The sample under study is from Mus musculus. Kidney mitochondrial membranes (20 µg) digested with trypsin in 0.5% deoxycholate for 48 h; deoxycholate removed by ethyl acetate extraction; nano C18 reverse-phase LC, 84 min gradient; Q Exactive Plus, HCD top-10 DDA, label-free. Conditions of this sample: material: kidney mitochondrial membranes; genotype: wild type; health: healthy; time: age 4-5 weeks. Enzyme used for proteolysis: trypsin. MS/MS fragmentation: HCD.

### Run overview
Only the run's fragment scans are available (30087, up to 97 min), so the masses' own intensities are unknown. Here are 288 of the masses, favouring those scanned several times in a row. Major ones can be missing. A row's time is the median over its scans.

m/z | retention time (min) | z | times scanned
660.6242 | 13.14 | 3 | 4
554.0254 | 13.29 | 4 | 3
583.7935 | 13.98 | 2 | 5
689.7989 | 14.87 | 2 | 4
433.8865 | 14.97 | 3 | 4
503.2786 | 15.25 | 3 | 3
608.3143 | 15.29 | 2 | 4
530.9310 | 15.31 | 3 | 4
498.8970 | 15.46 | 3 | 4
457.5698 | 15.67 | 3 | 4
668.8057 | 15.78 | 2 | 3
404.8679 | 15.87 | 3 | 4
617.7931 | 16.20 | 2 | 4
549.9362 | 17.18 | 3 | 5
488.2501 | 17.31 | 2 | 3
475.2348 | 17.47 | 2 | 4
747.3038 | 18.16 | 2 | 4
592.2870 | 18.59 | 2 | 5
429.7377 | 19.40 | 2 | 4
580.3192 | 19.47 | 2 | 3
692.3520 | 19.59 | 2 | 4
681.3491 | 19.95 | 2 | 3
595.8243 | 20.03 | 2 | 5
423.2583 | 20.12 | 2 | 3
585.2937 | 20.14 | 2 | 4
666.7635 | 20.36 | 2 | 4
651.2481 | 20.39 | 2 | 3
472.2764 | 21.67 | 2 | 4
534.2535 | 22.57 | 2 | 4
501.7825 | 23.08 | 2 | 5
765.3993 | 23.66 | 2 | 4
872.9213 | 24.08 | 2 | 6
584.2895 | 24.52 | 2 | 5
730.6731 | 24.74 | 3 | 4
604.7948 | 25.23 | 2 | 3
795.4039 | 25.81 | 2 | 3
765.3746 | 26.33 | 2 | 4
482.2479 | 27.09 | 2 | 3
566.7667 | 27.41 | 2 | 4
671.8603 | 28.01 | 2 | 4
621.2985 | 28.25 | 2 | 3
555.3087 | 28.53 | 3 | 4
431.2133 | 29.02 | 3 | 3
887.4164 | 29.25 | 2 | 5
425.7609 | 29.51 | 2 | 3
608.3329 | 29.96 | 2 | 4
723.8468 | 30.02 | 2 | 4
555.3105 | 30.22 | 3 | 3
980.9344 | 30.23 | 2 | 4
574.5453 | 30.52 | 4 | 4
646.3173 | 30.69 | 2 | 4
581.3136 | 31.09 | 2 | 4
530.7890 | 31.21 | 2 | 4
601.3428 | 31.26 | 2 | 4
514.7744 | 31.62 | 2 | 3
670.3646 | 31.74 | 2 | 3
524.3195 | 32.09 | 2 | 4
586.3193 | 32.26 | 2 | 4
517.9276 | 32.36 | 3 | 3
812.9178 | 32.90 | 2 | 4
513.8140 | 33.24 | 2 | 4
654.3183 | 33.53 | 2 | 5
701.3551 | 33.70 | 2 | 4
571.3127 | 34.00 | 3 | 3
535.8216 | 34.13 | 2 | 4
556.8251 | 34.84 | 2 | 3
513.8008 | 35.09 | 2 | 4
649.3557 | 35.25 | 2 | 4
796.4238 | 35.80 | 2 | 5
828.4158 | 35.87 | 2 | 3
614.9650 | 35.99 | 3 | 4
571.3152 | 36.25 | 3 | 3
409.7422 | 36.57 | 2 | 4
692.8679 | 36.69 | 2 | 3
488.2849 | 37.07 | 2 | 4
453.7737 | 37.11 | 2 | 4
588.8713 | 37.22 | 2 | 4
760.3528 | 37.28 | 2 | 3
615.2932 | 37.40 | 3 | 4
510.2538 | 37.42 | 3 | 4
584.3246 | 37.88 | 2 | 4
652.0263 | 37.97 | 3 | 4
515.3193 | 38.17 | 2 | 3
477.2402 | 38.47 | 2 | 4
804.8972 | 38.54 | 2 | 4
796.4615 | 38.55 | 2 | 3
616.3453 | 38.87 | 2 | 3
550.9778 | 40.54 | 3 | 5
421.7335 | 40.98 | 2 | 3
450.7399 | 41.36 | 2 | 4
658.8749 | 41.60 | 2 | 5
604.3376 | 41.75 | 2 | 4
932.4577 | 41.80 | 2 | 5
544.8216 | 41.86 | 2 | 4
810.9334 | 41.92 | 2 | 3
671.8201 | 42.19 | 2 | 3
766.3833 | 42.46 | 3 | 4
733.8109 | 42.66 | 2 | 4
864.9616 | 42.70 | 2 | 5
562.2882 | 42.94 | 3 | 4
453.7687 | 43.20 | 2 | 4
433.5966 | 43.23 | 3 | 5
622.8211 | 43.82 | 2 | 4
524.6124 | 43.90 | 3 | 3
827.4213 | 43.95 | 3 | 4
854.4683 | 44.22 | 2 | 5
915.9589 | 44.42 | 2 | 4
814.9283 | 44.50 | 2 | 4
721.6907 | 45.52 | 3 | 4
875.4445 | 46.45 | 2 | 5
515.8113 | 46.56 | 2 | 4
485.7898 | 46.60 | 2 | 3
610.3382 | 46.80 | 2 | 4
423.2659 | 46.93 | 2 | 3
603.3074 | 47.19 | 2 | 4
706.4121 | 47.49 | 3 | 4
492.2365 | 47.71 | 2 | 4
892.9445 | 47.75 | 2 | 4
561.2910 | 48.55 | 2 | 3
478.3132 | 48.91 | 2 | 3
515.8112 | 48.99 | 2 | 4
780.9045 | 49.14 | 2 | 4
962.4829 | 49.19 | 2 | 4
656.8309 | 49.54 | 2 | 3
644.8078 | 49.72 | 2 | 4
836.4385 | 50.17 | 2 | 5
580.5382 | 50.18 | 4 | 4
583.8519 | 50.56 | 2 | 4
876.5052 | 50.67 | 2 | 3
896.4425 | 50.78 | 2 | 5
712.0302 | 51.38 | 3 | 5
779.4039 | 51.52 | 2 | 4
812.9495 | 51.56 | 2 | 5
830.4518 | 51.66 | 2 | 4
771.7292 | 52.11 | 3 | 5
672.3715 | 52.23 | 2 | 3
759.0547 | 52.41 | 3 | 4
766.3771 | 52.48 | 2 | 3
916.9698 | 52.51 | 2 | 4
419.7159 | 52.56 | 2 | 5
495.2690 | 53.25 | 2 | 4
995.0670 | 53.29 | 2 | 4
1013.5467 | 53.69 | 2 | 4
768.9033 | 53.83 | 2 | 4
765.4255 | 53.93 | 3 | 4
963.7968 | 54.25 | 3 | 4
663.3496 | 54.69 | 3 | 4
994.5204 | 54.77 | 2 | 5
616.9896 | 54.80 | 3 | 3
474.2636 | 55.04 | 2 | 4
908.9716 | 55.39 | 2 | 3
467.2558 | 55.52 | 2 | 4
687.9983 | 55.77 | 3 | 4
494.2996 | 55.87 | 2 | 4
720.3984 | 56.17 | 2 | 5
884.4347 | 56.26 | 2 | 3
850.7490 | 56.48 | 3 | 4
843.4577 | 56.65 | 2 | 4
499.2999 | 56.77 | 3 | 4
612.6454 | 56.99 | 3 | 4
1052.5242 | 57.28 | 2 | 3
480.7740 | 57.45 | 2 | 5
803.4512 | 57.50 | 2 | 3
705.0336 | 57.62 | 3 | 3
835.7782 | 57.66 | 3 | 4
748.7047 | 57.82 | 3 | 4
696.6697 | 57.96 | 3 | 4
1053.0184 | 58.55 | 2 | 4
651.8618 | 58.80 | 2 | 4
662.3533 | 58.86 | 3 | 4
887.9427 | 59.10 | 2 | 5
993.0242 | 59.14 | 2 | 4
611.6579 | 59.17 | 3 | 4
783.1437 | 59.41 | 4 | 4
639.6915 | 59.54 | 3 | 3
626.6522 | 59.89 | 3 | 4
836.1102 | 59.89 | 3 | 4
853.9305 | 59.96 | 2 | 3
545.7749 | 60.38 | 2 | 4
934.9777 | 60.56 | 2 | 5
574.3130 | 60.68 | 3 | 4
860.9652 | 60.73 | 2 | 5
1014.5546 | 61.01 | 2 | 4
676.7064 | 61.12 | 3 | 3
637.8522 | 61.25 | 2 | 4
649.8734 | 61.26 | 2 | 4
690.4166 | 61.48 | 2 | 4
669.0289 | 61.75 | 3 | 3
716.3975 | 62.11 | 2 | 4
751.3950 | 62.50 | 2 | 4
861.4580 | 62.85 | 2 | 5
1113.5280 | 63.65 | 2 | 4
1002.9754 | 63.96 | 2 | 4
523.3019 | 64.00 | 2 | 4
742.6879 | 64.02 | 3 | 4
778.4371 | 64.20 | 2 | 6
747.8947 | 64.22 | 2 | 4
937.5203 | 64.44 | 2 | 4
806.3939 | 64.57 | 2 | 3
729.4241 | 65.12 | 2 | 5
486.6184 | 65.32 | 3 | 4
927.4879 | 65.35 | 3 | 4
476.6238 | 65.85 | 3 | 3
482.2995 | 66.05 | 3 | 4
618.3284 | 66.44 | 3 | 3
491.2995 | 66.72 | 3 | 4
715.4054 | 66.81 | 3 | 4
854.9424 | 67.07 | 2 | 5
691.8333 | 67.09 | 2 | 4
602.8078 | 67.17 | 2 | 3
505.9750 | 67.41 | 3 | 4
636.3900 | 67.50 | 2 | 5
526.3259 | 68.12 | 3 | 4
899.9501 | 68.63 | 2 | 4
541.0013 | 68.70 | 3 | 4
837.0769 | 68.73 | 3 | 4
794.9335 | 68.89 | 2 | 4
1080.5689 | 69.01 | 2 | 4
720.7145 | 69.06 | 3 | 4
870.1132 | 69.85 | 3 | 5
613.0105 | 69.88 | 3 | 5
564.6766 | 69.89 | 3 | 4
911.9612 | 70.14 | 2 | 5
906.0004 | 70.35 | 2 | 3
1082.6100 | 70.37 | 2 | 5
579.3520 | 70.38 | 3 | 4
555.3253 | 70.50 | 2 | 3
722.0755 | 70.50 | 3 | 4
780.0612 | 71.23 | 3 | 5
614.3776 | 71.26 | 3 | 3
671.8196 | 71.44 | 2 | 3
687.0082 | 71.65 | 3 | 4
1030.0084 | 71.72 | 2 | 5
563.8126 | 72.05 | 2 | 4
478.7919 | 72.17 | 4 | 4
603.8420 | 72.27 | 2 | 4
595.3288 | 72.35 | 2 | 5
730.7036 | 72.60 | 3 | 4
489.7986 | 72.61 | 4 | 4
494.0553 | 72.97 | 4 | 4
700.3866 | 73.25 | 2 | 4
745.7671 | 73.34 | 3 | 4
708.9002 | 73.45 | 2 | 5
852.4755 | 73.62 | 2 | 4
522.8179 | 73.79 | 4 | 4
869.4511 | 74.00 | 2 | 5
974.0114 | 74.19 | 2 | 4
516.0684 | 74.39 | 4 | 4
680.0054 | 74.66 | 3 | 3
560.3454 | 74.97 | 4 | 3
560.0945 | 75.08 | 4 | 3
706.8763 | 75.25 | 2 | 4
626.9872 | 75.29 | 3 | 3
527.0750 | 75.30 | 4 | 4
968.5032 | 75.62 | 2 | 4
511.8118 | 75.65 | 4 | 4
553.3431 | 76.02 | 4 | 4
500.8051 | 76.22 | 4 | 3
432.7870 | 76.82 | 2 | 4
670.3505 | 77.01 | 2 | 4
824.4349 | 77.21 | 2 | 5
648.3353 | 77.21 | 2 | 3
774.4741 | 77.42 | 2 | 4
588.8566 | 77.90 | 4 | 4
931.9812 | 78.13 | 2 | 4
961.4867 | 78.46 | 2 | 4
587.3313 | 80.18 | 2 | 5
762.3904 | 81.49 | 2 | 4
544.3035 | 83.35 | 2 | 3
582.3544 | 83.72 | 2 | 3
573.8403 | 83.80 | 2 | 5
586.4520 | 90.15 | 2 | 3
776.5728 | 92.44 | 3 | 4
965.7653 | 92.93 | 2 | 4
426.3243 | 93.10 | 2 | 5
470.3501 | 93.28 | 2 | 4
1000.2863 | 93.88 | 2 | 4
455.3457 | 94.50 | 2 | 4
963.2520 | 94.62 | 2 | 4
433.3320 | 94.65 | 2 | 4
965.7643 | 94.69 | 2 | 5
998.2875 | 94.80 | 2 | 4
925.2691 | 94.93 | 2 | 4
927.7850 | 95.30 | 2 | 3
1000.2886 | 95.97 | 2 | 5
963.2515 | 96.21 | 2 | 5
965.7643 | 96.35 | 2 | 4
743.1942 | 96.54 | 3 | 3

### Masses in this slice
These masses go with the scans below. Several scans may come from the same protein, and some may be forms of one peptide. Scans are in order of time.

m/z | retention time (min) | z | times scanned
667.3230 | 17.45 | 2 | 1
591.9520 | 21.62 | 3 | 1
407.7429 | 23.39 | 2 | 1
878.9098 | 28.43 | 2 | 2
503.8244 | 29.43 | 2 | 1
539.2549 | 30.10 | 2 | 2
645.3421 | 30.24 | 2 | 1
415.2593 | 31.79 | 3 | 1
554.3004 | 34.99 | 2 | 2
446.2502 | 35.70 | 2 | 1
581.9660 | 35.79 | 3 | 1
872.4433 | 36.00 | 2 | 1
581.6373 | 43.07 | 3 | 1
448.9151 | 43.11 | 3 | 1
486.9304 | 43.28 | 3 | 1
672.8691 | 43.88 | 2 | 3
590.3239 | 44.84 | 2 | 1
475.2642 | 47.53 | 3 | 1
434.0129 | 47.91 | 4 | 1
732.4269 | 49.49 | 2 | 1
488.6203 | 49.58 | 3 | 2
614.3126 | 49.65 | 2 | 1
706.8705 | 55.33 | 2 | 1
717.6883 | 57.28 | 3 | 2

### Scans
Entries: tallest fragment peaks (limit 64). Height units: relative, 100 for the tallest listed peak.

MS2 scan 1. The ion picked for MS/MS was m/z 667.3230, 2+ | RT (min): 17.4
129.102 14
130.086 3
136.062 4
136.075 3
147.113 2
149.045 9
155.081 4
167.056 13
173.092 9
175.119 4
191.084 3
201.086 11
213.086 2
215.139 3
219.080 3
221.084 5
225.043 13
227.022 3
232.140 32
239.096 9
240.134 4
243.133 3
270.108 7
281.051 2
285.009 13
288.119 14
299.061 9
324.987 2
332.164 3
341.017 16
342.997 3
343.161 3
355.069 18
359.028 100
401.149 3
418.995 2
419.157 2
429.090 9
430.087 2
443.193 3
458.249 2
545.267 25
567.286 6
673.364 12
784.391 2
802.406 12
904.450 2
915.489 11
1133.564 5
Peak annotations: y1+ +R (175.119), y2+ +G (232.140), y5+ +PTD (545.267), y6+ +K (673.364), y7+ +E (802.406), y8+ +L (915.489), y8++ (458.249), y10+ +SM (1133.564), y10++ (567.286), b2+ +AE (201.086), b3+ +S (288.119), b4+ +M (419.157), y7-H2O+ (784.391), b3-H2O+ (270.108), b4-H2O+ (401.149), a2+ (173.092), internal SML (332.164)
First choice: AESMLEKPTDGR
Probability: 0.99

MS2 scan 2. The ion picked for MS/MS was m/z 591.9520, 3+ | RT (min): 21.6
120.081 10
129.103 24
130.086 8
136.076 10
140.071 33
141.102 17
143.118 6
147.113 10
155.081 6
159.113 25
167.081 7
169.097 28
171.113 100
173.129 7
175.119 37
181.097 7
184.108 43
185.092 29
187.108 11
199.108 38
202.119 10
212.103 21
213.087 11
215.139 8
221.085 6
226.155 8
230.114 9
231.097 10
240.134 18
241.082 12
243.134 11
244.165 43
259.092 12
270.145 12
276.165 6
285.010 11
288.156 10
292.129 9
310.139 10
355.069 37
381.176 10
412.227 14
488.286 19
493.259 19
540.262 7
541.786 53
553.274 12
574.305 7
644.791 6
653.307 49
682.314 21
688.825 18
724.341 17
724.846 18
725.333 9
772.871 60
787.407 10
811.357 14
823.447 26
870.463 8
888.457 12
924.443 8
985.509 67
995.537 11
Peak annotations: y1+ +R (175.119), y8++ (540.262), y10++ +PE (653.307), y11++ +A (688.825), y12++ +A (724.341), y13++ +P (772.871), b2+ +QT (230.114), y4-NH3+ (574.305), y10-NH3++ (644.791), b2-H2O+ (212.103), b2-NH3+ (213.087), b3-NH3+ (310.139), b4-NH3+ (381.176), a2+ (202.119), internal PAA (240.134), internal TPA (270.145), imm(Y) (136.076), y12++ iso1 (724.846)
First choice: QTPAAPETEEEPYRR
Probability: 0.90

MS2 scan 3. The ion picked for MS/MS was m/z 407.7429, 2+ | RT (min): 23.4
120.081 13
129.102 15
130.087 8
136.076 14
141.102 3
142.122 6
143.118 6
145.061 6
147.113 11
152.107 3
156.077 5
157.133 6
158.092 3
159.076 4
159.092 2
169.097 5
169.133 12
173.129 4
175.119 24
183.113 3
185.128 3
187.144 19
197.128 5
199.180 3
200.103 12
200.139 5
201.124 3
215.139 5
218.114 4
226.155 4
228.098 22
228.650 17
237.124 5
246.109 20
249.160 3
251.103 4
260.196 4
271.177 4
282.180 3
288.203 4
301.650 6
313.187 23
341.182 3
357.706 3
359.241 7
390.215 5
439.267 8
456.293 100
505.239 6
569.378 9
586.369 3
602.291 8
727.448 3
Peak annotations: y1+ +R (175.119), y2+ +L (288.203), y3+ +A (359.241), y4+ +P (456.293), y4++ (228.650), y5+ +L (569.378), y7+ +GT (727.448), b2+ +SG (145.061), b3+ +T (246.109), y1-NH3+ (158.092), y2-NH3+ (271.177), y4-NH3+ (439.267), b3-H2O+ (228.098), b4-H2O+ (341.182), a3+ (218.114), internal PA-CO (141.102), internal AL-CO (157.133), internal GT (159.076), internal PA (169.097), internal AL (185.128), internal TL-CO (187.144), internal TL-H2O (197.128), internal TL (215.139), internal LPA (282.180)
First choice: SGTLPALR
Probability: 0.99

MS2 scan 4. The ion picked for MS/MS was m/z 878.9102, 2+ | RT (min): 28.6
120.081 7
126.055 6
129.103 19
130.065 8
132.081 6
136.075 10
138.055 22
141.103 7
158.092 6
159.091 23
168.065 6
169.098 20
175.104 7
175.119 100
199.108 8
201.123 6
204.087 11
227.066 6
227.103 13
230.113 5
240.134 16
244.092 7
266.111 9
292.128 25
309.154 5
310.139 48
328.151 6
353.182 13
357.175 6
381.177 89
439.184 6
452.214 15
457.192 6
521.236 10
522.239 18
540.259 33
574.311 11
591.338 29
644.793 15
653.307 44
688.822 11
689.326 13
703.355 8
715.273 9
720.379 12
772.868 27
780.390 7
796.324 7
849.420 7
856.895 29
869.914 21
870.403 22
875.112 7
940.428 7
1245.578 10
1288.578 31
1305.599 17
Against scan 2, this peptide measures about 17.03 Da lighter. The peaks in common include that scan's y1+, y8++, y10++, y11++ and y13++.
Peak annotations: y1+ +R (175.119), y4+ +PYR (591.338), y5+ +E (720.379), y6+ +E (849.420), y8++ +TE (540.259), y10+ +PE (1305.599), y10++ (653.307), y11++ +A (688.822), y13++ +PA (772.868), b3+ +(-17.03)-QTP (310.139), b4+ +A (381.177), b5+ +A (452.214), y1-NH3+ (158.092), y4-NH3+ (574.311), y5-NH3+ (703.355), y10-NH3+ (1288.578), y10-NH3++ (644.793), b3-H2O+ (292.128), a4+ (353.182), p-NH3++ (870.403), internal PA-CO (141.103), internal PA (169.098), internal TP (199.108), internal PE (227.103), internal PAA (240.134), internal PET (328.151), internal PETE (457.192), internal PETEEE (715.273), imm(Y) (136.075), y11++ iso1 (689.326)
First choice: (-17.03)-QTPAAPETEEEPYRR
Probability: 0.99

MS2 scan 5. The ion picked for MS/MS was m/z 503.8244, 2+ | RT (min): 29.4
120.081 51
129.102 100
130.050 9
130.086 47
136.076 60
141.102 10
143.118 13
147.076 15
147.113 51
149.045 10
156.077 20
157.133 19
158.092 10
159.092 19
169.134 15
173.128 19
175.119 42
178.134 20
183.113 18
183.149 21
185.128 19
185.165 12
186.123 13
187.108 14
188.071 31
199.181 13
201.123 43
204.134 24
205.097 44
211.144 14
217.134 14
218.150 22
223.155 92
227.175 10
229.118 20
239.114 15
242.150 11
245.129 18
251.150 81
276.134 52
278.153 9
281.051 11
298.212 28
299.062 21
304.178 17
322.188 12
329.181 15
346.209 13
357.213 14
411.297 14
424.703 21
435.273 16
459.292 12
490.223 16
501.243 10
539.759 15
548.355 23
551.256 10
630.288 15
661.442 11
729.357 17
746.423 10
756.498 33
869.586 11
Peak annotations: y1+ +K (147.113), y2+ +A (218.150), y3+ +Q (346.209), y4+ +L (459.292), y7+ +ALL (756.498), y8+ +L (869.586), b2+ +HL (251.150), b3+ +A (322.188), b4+ +L (435.273), b5+ +L (548.355), b6+ +L (661.442), y1-H2O+ (129.102), y1-NH3+ (130.086), y2-NH3+ (201.123), y3-NH3+ (329.181), b3-H2O+ (304.178), a2+ (223.155), internal LAL (298.212), internal LALL (411.297)
First choice: HLALLLQAK
Probability: 0.99

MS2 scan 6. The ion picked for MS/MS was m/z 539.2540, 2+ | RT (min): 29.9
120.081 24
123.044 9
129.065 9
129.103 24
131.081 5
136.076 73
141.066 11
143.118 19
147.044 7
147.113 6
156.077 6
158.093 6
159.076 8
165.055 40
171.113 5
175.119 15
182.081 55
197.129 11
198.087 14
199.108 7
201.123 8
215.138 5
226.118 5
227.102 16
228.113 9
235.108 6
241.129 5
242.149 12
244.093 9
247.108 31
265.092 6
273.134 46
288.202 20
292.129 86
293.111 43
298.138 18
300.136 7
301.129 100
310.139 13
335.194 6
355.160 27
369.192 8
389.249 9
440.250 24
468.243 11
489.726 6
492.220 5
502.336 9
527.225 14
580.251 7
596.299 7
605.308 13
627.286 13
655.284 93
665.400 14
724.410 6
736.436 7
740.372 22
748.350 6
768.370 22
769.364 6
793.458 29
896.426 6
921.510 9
Peak annotations: y1+ +Y (182.081), y2+ +Q (310.139), b2+ +HY (301.129), b4+ +PE (527.225), b6+ +AG (655.284), b7+ +I (768.370), b8+ +Q (896.426), y2-H2O+ (292.129), y2-NH3+ (293.111), b5-H2O+ (580.251), a2+ (273.134), a6+ (627.286), a7+ (740.372), internal AG (129.065), internal GI-CO (143.118), internal GI (171.113), internal PE-CO (199.108), internal PE (227.102), internal IQ (242.149), internal PEA (298.138), internal PEAG (355.160), internal PEAGI (468.243), imm(Y) (136.076)
First choice: HYPEAGIQY
Probability: 0.99

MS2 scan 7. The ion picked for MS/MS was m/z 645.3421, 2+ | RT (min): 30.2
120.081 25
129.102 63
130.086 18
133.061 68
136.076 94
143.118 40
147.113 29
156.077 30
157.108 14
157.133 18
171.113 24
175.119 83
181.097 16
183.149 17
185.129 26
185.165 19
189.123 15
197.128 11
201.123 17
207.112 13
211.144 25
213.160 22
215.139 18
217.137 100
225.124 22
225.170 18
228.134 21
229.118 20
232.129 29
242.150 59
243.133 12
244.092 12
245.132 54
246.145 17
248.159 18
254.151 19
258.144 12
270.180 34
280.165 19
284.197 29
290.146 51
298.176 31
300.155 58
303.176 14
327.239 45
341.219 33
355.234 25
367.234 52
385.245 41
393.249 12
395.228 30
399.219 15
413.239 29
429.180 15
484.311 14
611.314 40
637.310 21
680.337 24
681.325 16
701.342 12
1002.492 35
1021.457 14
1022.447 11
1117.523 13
Peak annotations: y1+ +N (133.061), y2+ +L (246.145), b2+ +ML (245.132), y2-H2O+ (228.134), y2-NH3+ (229.118), a2+ (217.137)
First choice: MLVQDKTEVLN
Probability: 0.35

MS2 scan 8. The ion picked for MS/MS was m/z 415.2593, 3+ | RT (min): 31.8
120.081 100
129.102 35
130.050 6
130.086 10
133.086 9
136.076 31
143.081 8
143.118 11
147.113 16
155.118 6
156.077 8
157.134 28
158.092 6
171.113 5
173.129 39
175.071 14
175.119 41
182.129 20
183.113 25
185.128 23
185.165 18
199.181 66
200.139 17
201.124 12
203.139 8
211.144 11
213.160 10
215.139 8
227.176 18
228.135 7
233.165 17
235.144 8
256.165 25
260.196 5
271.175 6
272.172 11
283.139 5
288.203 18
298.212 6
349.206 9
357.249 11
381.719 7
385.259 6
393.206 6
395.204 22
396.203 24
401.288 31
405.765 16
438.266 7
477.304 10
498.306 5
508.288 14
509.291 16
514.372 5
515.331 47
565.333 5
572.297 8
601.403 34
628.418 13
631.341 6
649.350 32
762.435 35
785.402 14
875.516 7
Peak annotations: y1+ +K (147.113), y3+ +TT (349.206), y4+ +K (477.304), y6+ +GD (649.350), y7+ +L (762.435), y7++ (381.719), y8+ +I (875.516), y8++ (438.266), y10++ +AA (509.291), b2+ +LL (227.176), b3+ +A (298.212), y1-H2O+ (129.102), y1-NH3+ (130.086), y6-H2O+ (631.341), a2+ (199.181), internal LAA (256.165)
First choice: LLAAILGDKTTK
Probability: 0.99

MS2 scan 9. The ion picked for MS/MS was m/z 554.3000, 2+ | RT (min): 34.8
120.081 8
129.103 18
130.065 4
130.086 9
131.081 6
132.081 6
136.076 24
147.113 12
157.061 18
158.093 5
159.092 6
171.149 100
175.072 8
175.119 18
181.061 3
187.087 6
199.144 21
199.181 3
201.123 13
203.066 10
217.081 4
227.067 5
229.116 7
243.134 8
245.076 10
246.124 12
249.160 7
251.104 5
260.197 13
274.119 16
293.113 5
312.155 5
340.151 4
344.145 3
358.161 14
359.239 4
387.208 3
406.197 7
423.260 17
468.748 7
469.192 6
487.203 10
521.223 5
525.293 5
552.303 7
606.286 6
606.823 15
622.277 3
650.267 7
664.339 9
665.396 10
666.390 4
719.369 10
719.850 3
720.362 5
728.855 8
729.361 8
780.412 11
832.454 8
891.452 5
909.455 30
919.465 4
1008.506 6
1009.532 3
Peak annotations: y1+ +K (147.113), y2+ +L (260.197), y3+ +Y (423.260), y4+ +E (552.303), y6+ +DI (780.412), y7+ +E (909.455), b2+ +VV (199.144), y1-H2O+ (129.103), y1-NH3+ (130.086), y7-H2O+ (891.452), a2+ (171.149), internal VE-CO (201.123), internal ED-CO (217.081), internal ED-H2O (227.067), internal VE (229.116), internal IE (243.134), internal ED (245.076), internal EY (293.113), internal EDI-H2O (340.151), internal VED (344.145), internal EDI (358.161), internal IEY (406.197), internal EDIE (487.203), internal DIEY (521.223), imm(Y) (136.076)
First choice: VVEDIEYLK
Probability: 0.99

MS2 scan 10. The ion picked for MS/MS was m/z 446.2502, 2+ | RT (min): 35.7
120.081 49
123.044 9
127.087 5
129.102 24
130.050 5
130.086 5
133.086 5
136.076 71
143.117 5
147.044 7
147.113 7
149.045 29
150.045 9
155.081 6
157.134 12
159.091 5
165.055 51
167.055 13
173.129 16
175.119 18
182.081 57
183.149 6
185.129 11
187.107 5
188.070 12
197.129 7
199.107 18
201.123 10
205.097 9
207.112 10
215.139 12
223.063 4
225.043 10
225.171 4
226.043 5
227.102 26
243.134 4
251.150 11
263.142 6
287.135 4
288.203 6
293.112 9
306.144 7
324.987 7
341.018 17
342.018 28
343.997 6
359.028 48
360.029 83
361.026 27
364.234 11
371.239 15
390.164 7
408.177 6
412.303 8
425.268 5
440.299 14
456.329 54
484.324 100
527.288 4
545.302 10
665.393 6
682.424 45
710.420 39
Peak annotations: y1+ +Y (182.081), y3+ +PE (408.177), b3+ +RLT (371.239), b4+ +L (484.324), b6+ +PE (710.420), y2-H2O+ (293.112), y3-H2O+ (390.164), a4+ (456.329), a6+ (682.424), imm(Y) (136.076)
First choice: RLTLPEY
Probability: 0.50

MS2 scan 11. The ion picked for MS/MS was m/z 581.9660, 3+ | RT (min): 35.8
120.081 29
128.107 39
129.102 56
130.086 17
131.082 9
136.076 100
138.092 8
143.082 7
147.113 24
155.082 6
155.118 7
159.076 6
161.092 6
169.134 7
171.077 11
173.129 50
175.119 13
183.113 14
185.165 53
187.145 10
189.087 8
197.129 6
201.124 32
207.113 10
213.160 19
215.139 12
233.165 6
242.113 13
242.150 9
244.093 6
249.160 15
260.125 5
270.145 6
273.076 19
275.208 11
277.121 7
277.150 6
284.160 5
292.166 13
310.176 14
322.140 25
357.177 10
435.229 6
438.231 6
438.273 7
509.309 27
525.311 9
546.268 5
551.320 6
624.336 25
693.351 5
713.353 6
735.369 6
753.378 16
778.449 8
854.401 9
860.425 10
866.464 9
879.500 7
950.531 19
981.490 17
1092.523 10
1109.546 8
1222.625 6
Peak annotations: y1+ +K (147.113), y2+ +K (275.208), y3+ +Y (438.273), y4+ +A (509.309), y5+ +N(+0.98) (624.336), y6+ +E (753.378), y7+ +I (866.464), y8+ +D (981.490), y9+ +Q (1109.546), y10+ +L (1222.625), y11++ +Y (693.351), b2+ +VT (201.124), y1-H2O+ (129.102), y1-NH3+ (130.086), y6-H2O+ (735.369), y9-NH3+ (1092.523), y9-H2O++ (546.268), b2-H2O+ (183.113), b3-H2O+ (270.145), a2+ (173.129), internal SA-CO (131.082), internal SA (159.076), internal TS-CO (161.092), internal TS-H2O (171.077), internal TS (189.087), internal TSA-H2O (242.113), internal LQ (242.150), internal QD (244.093), internal TSA (260.125), internal YK (292.166), internal SAY (322.140), internal LQD (357.177), imm(Y) (136.076)
First choice: VTSAYLQDIEN(+0.98)AYKK
Probability: 0.99

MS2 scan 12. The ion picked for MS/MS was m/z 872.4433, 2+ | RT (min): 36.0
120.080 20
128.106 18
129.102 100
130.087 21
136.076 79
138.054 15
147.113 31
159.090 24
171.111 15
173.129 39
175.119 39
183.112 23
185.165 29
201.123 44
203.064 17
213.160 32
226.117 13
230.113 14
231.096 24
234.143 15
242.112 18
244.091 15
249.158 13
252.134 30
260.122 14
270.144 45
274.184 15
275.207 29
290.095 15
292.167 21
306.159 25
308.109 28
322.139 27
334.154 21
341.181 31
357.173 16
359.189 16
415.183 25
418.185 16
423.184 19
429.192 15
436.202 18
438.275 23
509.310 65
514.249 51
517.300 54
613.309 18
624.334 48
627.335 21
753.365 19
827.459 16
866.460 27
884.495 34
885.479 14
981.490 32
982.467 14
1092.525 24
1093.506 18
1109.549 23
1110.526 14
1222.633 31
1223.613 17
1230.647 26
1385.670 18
Same neutral mass as scan 11, in a different charge state and at about the same time. Shared peaks include scan 11's y2+, y3+, y4+, y5+, y7+, y8+, y9+ and y10+.
Peak annotations: y1+ +K (147.113), y2+ +K (275.207), y3+ +Y (438.275), y4+ +A (509.310), y5+ +N(+0.98) (624.334), y7+ +IE (866.460), y8+ +D (981.490), y9+ +Q (1109.549), y10+ +L (1222.633), b2+ +VT (201.123), b4+ +SA (359.189), y1-H2O+ (129.102), y1-NH3+ (130.087), y9-NH3+ (1092.525), b2-H2O+ (183.112), b3-H2O+ (270.144), b4-H2O+ (341.181), a2+ (173.129), internal TSA-H2O (242.112), internal TSA (260.122), internal SAY (322.139), imm(Y) (136.076)
First choice: VTSAYLQDIEN(+0.98)AYKK
Probability: 0.99

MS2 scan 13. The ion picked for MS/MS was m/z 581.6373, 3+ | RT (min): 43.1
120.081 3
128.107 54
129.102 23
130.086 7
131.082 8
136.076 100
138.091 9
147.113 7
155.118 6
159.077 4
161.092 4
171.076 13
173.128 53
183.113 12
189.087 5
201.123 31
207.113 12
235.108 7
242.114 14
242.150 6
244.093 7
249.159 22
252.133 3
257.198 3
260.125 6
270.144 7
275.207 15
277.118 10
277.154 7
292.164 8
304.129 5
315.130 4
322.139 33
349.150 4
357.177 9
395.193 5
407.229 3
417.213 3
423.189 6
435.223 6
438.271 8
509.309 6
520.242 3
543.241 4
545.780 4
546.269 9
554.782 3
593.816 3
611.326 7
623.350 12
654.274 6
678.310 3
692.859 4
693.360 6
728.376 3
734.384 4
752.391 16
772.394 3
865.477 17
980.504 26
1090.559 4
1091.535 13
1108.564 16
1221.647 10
Against scan 12, this peptide measures about 0.98 Da lighter. Shared peaks include scan 12's b2+, y1+, y2+, y3+ and y4+. Shifted by that mass: scan 12's y5+ to 623.350, y7+ to 865.477, y8+ to 980.504, y9+ to 1108.564, y10+ to 1221.647.
Peak annotations: y1+ +K (147.113), y2+ +K (275.207), y3+ +Y (438.271), y4+ +A (509.309), y5+ +N (623.350), y6+ +E (752.391), y7+ +I (865.477), y8+ +D (980.504), y9+ +Q (1108.564), y9++ (554.782), y10+ +L (1221.647), y10++ (611.326), y11++ +Y (692.859), y12++ +A (728.376), b2+ +VT (201.123), y1-H2O+ (129.102), y1-NH3+ (130.086), y2-H2O+ (257.198), y6-H2O+ (734.384), y9-H2O+ (1090.559), y9-NH3+ (1091.535), y9-H2O++ (545.780), y9-NH3++ (546.269), b2-H2O+ (183.113), b3-H2O+ (270.144), a2+ (173.128), internal SA-CO (131.082), internal SA (159.077), internal TS-CO (161.092), internal TS-H2O (171.076), internal TS (189.087), internal AY-CO (207.113), internal AY (235.108), internal TSA-H2O (242.114), internal LQ (242.150), internal QD (244.093), internal YL-CO (249.159), internal TSA (260.125), internal YL (277.154), internal YK (292.164), internal SAY-H2O (304.129), internal ENA (315.130), internal SAY (322.139), internal NAY (349.150), internal LQD (357.177), internal TSAY (423.189), internal SAYL (435.223), internal YLQD (520.242), imm(Y) (136.076), y11++ iso1 (693.360)
First choice: VTSAYLQDIENAYKK
Probability: 0.99

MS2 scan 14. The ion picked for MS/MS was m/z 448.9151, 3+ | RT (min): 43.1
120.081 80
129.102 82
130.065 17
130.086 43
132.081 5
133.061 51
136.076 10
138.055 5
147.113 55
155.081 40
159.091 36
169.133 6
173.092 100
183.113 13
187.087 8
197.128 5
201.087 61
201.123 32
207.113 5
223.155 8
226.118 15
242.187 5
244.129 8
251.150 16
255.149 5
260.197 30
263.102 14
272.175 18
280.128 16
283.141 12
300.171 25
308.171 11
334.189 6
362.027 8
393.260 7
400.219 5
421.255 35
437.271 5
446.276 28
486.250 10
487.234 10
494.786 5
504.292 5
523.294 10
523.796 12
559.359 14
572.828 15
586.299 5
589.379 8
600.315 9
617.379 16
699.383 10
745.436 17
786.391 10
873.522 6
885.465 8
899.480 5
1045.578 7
Peak annotations: y1+ +K (147.113), y2+ +L (260.197), y3+ +W (446.276), y4+ +I (559.359), y5+ +W (745.436), y6++ +K (437.271), y7++ +D (494.786), y8+ +G (1045.578), y8++ (523.294), y9++ +V (572.828), b2+ +AE (201.087), y1-H2O+ (129.102), y1-NH3+ (130.086), y2-H2O+ (242.187), a2+ (173.092), internal VGDK (400.219), internal WIW (486.250), imm(W) (159.091), y8++ iso1 (523.796)
First choice: AEVGDKWIWLK
Probability: 0.99

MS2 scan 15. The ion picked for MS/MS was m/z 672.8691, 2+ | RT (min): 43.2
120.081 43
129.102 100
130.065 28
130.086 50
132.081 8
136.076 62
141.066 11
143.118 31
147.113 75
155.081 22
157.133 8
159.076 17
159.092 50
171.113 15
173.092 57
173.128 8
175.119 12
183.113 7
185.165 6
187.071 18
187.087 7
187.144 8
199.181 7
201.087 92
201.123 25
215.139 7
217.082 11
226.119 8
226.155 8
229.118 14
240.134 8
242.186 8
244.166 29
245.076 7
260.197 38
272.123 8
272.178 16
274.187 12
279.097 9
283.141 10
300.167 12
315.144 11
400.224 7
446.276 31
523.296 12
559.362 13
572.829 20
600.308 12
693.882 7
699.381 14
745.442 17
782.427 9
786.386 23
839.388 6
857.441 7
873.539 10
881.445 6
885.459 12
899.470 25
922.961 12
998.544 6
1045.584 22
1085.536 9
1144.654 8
The same neutral mass as scan 14, at another charge and at about the same time. Shared peaks include that scan's y1+, y2+, y3+, y4+, y5+, y8+, y8++ and y9++.
Peak annotations: y1+ +K (147.113), y2+ +L (260.197), y3+ +W (446.276), y4+ +I (559.362), y5+ +W (745.442), y6+ +K (873.539), y8+ +GD (1045.584), y8++ (523.296), y9+ +V (1144.654), y9++ (572.829), b2+ +AE (201.087), b7+ (786.386), b8+ +I (899.470), b9+ +W (1085.536), y1-H2O+ (129.102), y1-NH3+ (130.086), y2-H2O+ (242.186), b8-H2O+ (881.445), a2+ (173.092), internal EV-CO (201.123), internal EV (229.118), internal VGD (272.123), imm(W) (159.092)
First choice: AEVGDKWIWLK
Probability: 0.99

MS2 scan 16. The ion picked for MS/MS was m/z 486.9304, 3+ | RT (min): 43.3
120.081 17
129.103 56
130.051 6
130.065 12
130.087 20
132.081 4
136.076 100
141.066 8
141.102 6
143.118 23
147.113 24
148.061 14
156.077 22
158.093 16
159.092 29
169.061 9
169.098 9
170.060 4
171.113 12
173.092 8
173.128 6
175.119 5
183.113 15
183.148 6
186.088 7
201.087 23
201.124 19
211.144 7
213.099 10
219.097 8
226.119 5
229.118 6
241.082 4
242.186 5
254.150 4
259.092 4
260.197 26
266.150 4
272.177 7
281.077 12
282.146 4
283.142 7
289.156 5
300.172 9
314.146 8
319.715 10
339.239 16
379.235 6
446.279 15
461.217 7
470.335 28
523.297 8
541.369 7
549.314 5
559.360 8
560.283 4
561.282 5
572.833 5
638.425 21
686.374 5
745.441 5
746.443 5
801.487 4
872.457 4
Compared with scan 15, this peptide measures about 114.05 Da heavier. Recurring here: scan 15's y1+, y2+, y3+, y4+, y5+, y8++ and y9++.
Peak annotations: y1+ +K (147.113), y2+ +L (260.197), y3+ +W (446.279), y4+ +I (559.360), y5+ +W (745.441), y8++ +GDK (523.297), y9++ +V (572.833), b2+ +NA (186.088), y1-H2O+ (129.103), y1-NH3+ (130.087), y2-H2O+ (242.186), b2-NH3+ (169.061), a2+ (158.093), imm(W) (159.092)
First choice: NAEVGDKWIWLK
Probability: 0.99

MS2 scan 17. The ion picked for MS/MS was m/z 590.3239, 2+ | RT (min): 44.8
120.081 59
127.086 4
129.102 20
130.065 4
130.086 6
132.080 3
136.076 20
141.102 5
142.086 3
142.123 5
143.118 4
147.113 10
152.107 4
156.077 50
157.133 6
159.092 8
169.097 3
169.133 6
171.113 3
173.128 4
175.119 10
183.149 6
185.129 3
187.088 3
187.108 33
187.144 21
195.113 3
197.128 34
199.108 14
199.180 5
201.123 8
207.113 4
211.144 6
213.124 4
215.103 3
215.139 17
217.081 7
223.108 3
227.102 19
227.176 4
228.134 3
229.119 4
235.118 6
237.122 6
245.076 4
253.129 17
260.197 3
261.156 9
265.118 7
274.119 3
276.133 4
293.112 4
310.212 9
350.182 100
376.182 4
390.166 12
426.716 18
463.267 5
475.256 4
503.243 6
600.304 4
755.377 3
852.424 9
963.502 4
Peak annotations: y1+ +H (156.077), y2+ +P (253.129), y3+ +P (350.182), y4+ +L (463.267), y6+ +EY (755.377), y7+ +P (852.424), y7++ (426.716), b2+ +LT (215.139), y2-H2O+ (235.118), b2-H2O+ (197.128), b3-H2O+ (310.212), a2+ (187.144), internal LP-CO (183.149), internal PP (195.113), internal PE-CO (199.108), internal LP (211.144), internal PE (227.102), internal EY-CO (265.118), internal EY (293.112), internal PEY (390.166), internal PEYLP (600.304), imm(Y) (136.076)
First choice: LTLPEYLPPH
Probability: 0.99

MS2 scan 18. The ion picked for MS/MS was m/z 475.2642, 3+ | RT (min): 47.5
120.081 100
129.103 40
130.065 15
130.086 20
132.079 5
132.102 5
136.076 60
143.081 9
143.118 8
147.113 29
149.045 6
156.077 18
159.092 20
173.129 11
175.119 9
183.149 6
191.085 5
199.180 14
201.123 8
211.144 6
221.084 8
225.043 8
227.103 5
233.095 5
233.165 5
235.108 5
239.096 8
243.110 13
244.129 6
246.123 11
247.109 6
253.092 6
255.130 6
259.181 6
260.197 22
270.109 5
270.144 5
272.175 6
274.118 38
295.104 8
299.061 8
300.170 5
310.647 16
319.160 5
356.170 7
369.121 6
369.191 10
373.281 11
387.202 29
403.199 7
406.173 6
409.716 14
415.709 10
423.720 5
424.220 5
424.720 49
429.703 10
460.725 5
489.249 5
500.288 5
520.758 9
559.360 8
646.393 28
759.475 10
Peak annotations: y1+ +K (147.113), y2+ +I (260.197), y3+ +L (373.281), y4+ +W (559.360), y5+ +S (646.393), y6+ +L (759.475), y1-H2O+ (129.103), y1-NH3+ (130.086), b4-NH3++ (243.110), internal LSW-H2O (369.191), internal LSW (387.202), internal NQY (406.173), internal LSWL (500.288), imm(Y) (136.076), imm(W) (159.092)
First choice: MKNQYLSWLIK
Probability: 0.99

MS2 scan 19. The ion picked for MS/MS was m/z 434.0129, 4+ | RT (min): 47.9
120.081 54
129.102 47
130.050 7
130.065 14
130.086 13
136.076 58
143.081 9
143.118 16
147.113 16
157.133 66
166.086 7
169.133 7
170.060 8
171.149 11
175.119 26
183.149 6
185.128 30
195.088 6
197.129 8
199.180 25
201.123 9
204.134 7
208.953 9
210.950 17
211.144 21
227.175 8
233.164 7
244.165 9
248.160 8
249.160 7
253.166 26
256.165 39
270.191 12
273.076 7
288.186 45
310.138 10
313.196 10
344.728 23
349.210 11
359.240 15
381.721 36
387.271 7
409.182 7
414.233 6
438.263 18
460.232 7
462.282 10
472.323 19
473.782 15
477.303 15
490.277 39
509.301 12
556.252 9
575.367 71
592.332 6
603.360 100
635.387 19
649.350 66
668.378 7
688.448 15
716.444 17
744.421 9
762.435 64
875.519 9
Against scan 8, this peptide measures about 489.27 Da heavier. Shared peaks include that scan's y3+, y4+, y6+, y7+, y7++, y8+, y8++ and y10++. Moved by the same mass: that scan's b2+ to 716.444 (b6+ here).
Peak annotations: y1+ +K (147.113), y2+ +T (248.160), y3+ +T (349.210), y4+ +K (477.303), y5+ +D (592.332), y6+ +G (649.350), y7+ +L (762.435), y7++ (381.721), y8+ +I (875.519), y8++ (438.263), y9++ +A (473.782), y10++ +A (509.301), b2+ +LR (270.191), b4+ +YG (490.277), b5+ +L (603.360), b6+ +L (716.444), b13+++ (462.282), y1-H2O+ (129.102), y1-NH3+ (130.086), y7-H2O+ (744.421), b2-NH3+ (253.166), a5+ (575.367), a6+ (688.448), internal AA (143.081), internal LA-CO (157.133), internal LA (185.128), internal LL-CO (199.180), internal LL (227.175), internal LAA (256.165), internal LGDK (414.233), imm(Y) (136.076)
First choice: LRYGLLAAILGDKTTK
Probability: 0.99

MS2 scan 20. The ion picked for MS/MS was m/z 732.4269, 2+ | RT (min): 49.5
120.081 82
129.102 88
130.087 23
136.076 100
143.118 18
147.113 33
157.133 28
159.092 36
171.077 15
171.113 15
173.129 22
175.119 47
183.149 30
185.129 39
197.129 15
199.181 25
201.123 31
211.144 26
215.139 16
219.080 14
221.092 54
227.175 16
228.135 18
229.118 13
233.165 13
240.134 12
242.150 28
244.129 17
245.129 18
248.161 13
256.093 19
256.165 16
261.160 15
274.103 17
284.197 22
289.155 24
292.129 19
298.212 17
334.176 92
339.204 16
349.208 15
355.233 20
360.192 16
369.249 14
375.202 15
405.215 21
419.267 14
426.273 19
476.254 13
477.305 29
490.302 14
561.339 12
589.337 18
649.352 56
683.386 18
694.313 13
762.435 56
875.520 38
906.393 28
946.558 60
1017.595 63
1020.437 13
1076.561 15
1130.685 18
Relative to scan 8, this peptide measures about 220.08 Da heavier. The peaks in common include that scan's y1+, y3+, y4+, y6+, y7+ and y8+.
Peak annotations: y1+ +K (147.113), y2+ +T (248.161), y3+ +T (349.208), y4+ +K (477.305), y6+ +GD (649.352), y7+ +L (762.435), y8+ +I (875.520), y9+ +A (946.558), y10+ +A (1017.595), y11+ +L (1130.685), b2+ +YG (221.092), b3+ +L (334.176), b6+ +LAA (589.337), y1-H2O+ (129.102), y1-NH3+ (130.087), a6+ (561.339), internal LAA (256.165), internal GLL (284.197), internal LLA (298.212), internal GLLA (355.233), internal LLAA (369.249), imm(Y) (136.076)
First choice: YGLLAAILGDKTTK
Probability: 0.99

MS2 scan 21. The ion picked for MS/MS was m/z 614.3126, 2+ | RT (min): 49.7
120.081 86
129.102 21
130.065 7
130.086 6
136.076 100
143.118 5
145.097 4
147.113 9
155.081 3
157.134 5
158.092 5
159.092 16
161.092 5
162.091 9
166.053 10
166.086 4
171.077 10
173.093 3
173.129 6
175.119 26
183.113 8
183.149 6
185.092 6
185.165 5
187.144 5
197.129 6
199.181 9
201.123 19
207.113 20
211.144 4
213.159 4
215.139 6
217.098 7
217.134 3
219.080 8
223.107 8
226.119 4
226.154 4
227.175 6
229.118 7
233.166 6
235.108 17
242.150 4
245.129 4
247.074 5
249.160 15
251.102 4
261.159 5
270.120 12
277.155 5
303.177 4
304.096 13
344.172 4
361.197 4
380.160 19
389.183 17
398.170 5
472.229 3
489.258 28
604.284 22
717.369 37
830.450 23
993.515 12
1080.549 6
Peak annotations: y1+ +R (175.119), y2+ +W (361.197), y3+ +Q (489.258), y4+ +D (604.284), y5+ +I (717.369), y6+ +L (830.450), y7+ +Y (993.515), y8+ +S (1080.549), b2+ +FS (235.108), b3+ +Y (398.170), y1-NH3+ (158.092), y2-NH3+ (344.172), y3-NH3+ (472.229), b2-H2O+ (217.098), b3-H2O+ (380.160), a2+ (207.113), internal LI-CO (199.181), internal ID-CO (201.123), internal SY-CO (223.107), internal LI (227.175), internal ID (229.118), internal YL-CO (249.160), internal SY (251.102), internal YL (277.155), imm(F) (120.081), imm(Y) (136.076), imm(W) (159.092)
First choice: FSYLIDQWR
Probability: 0.99

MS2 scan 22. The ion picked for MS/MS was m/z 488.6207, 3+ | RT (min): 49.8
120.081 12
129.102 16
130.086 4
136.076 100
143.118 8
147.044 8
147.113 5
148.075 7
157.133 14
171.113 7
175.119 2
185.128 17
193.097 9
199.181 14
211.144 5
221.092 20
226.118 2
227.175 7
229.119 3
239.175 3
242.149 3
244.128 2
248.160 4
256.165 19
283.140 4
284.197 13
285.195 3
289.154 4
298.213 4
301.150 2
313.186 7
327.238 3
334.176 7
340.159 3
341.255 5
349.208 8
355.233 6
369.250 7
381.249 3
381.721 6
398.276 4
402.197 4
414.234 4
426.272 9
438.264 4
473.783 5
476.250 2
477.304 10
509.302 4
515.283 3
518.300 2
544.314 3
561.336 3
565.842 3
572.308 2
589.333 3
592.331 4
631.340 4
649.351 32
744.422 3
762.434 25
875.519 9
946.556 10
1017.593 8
The same neutral mass as scan 20, in a different charge state and at about the same time. The peaks in common include that scan's y2+, y3+, y4+, y6+, y7+, y8+, y9+ and y10+.
Peak annotations: y1+ +K (147.113), y2+ +T (248.160), y3+ +T (349.208), y4+ +K (477.304), y5+ +D (592.331), y6+ +G (649.351), y7+ +L (762.434), y7++ (381.721), y8+ +I (875.519), y8++ (438.264), y9+ +A (946.556), y9++ (473.783), y10+ +A (1017.593), y10++ (509.302), y11++ +L (565.842), b2+ +YG (221.092), b3+ +L (334.176), b5+ +LA (518.300), b6+ +A (589.333), y1-H2O+ (129.102), y1-NH3+ (130.086), y6-H2O+ (631.340), y7-H2O+ (744.422), a2+ (193.097), a6+ (561.336), internal GL-CO (143.118), internal LA-CO (157.133), internal GL (171.113), internal LA (185.128), internal LL-CO (199.181), internal LL (227.175), internal DK (244.128), internal LAA (256.165), internal GLL (284.197), internal LLA (298.213), internal GDK (301.150), internal GLLA (355.233), internal LLAA (369.250), internal GDKT (402.197), internal LGDK (414.234), imm(Y) (136.076)
First choice: YGLLAAILGDKTTK
Probability: 0.99

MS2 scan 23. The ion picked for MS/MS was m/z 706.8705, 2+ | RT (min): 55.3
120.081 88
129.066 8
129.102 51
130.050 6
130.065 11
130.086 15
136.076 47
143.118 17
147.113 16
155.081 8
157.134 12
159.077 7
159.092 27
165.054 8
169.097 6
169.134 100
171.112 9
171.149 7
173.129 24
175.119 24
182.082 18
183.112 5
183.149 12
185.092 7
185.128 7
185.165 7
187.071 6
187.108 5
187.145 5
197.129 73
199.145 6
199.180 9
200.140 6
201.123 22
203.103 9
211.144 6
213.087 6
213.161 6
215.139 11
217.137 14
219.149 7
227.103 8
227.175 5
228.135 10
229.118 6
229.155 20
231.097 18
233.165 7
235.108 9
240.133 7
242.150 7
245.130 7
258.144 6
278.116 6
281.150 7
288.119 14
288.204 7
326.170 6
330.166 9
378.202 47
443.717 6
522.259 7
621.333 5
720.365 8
Peak annotations: y1+ +Y (182.082), y2+ +V (281.150), y3+ +P (378.202), b2+ +TE (231.097), b3+ +V (330.166), b2-H2O+ (213.087), a2+ (203.103), imm(Y) (136.076)
First choice: TEVLNYTTIPVY
Probability: 0.80

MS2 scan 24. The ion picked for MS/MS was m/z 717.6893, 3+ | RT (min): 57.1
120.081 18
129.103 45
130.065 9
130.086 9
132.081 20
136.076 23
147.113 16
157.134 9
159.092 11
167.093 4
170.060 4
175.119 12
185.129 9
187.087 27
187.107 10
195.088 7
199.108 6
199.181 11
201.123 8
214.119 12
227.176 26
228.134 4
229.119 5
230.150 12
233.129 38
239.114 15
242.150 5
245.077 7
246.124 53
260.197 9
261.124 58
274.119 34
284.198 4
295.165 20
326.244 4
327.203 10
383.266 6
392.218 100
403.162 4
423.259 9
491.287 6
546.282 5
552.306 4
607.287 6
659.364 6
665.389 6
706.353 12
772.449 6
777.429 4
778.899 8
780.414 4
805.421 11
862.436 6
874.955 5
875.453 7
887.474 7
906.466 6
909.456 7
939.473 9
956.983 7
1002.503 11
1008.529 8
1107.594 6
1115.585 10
Compared with scan 9, the neutral mass is about 1043.46 Da heavier. Shared peaks include that scan's y1+, y2+, y3+, y4+, y6+ and y7+.
Peak annotations: y1+ +K (147.113), y2+ +L (260.197), y3+ +Y (423.259), y4+ +E (552.306), y5+ +I (665.389), y6+ +D (780.414), y7+ +E (909.456), y8+ +V (1008.529), y9+ +V (1107.594), y15++ (874.955), y16++ +E (939.473), b2+ +SW (274.119), b3+ +E (403.162), y1-H2O+ (129.103), y1-NH3+ (130.086), a2+ (246.124), internal PTK (327.203), imm(Y) (136.076), imm(W) (159.092), y15++ iso1 (875.453)
First choice: SWEAEDPTKVVEDIEYLK
Probability: 0.99

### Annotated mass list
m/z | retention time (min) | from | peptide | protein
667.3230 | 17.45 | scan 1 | AESMLEKPTDGR | Ace
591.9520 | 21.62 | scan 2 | QTPAAPETEEEPYRR | Mtx1
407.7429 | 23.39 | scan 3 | SGTLPALR | Mtx1
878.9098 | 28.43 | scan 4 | (-17.03)-QTPAAPETEEEPYRR | Mtx1
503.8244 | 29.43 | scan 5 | HLALLLQAK | Mtx1
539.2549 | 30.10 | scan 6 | HYPEAGIQY | Ndufa10
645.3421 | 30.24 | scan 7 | MLVQDKTEVLN (only a guess) | Ndufa10, if the peptide is right
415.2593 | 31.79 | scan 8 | LLAAILGDKTTK | Ndufa10
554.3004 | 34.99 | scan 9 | VVEDIEYLK | Ndufa10
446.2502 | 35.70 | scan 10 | RLTLPEY (uncertain) | Ndufa10, if the peptide is right
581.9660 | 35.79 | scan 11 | VTSAYLQDIEN(+0.98)AYKK | Ndufa10
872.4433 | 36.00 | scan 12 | VTSAYLQDIEN(+0.98)AYKK | Ndufa10
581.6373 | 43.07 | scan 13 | VTSAYLQDIENAYKK | Ndufa10
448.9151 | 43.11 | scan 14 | AEVGDKWIWLK | Ndufa10
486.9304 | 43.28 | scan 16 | NAEVGDKWIWLK | Ndufa10
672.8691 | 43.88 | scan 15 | AEVGDKWIWLK | Ndufa10
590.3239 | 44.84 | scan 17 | LTLPEYLPPH | Ndufa10
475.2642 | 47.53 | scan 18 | MKNQYLSWLIK | Aadac
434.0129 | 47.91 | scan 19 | LRYGLLAAILGDKTTK | Ndufa10
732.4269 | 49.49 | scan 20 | YGLLAAILGDKTTK | Ndufa10
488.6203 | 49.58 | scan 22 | YGLLAAILGDKTTK | Ndufa10
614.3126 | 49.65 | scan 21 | FSYLIDQWR | Ace
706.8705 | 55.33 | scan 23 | TEVLNYTTIPVY (uncertain) | Ndufa10, if the peptide is right
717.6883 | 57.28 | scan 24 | SWEAEDPTKVVEDIEYLK | Ndufa10

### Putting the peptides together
- Scans 1 and 21: 2 peptides of Angiotensin-converting enzyme (Ace, P09470). These scans cover residues 349-360 and 1070-1078 of its 1312 residues.
- Scans 2, 3, 4 and 5: 3 peptides of Metaxin-1 (Mtx1, P47802). These scans cover residues 50-57, 206-214 and 254-268 of its 317 residues.
- Scans 6, 8, 9, 11, 12, 13, 14, 15, 16, 17, 19, 20, 22 and 24: 10 peptides of NADH dehydrogenase [ubiquinone] 1 alpha subcomplex subunit 10, mitochondrial (Ndufa10, Q99LC3). These scans cover residues 36-51, 85-93, 193-202, 229-243, 260-277 and 344-355 of its 355 residues. Scans 7, 10 and 23 may belong here too.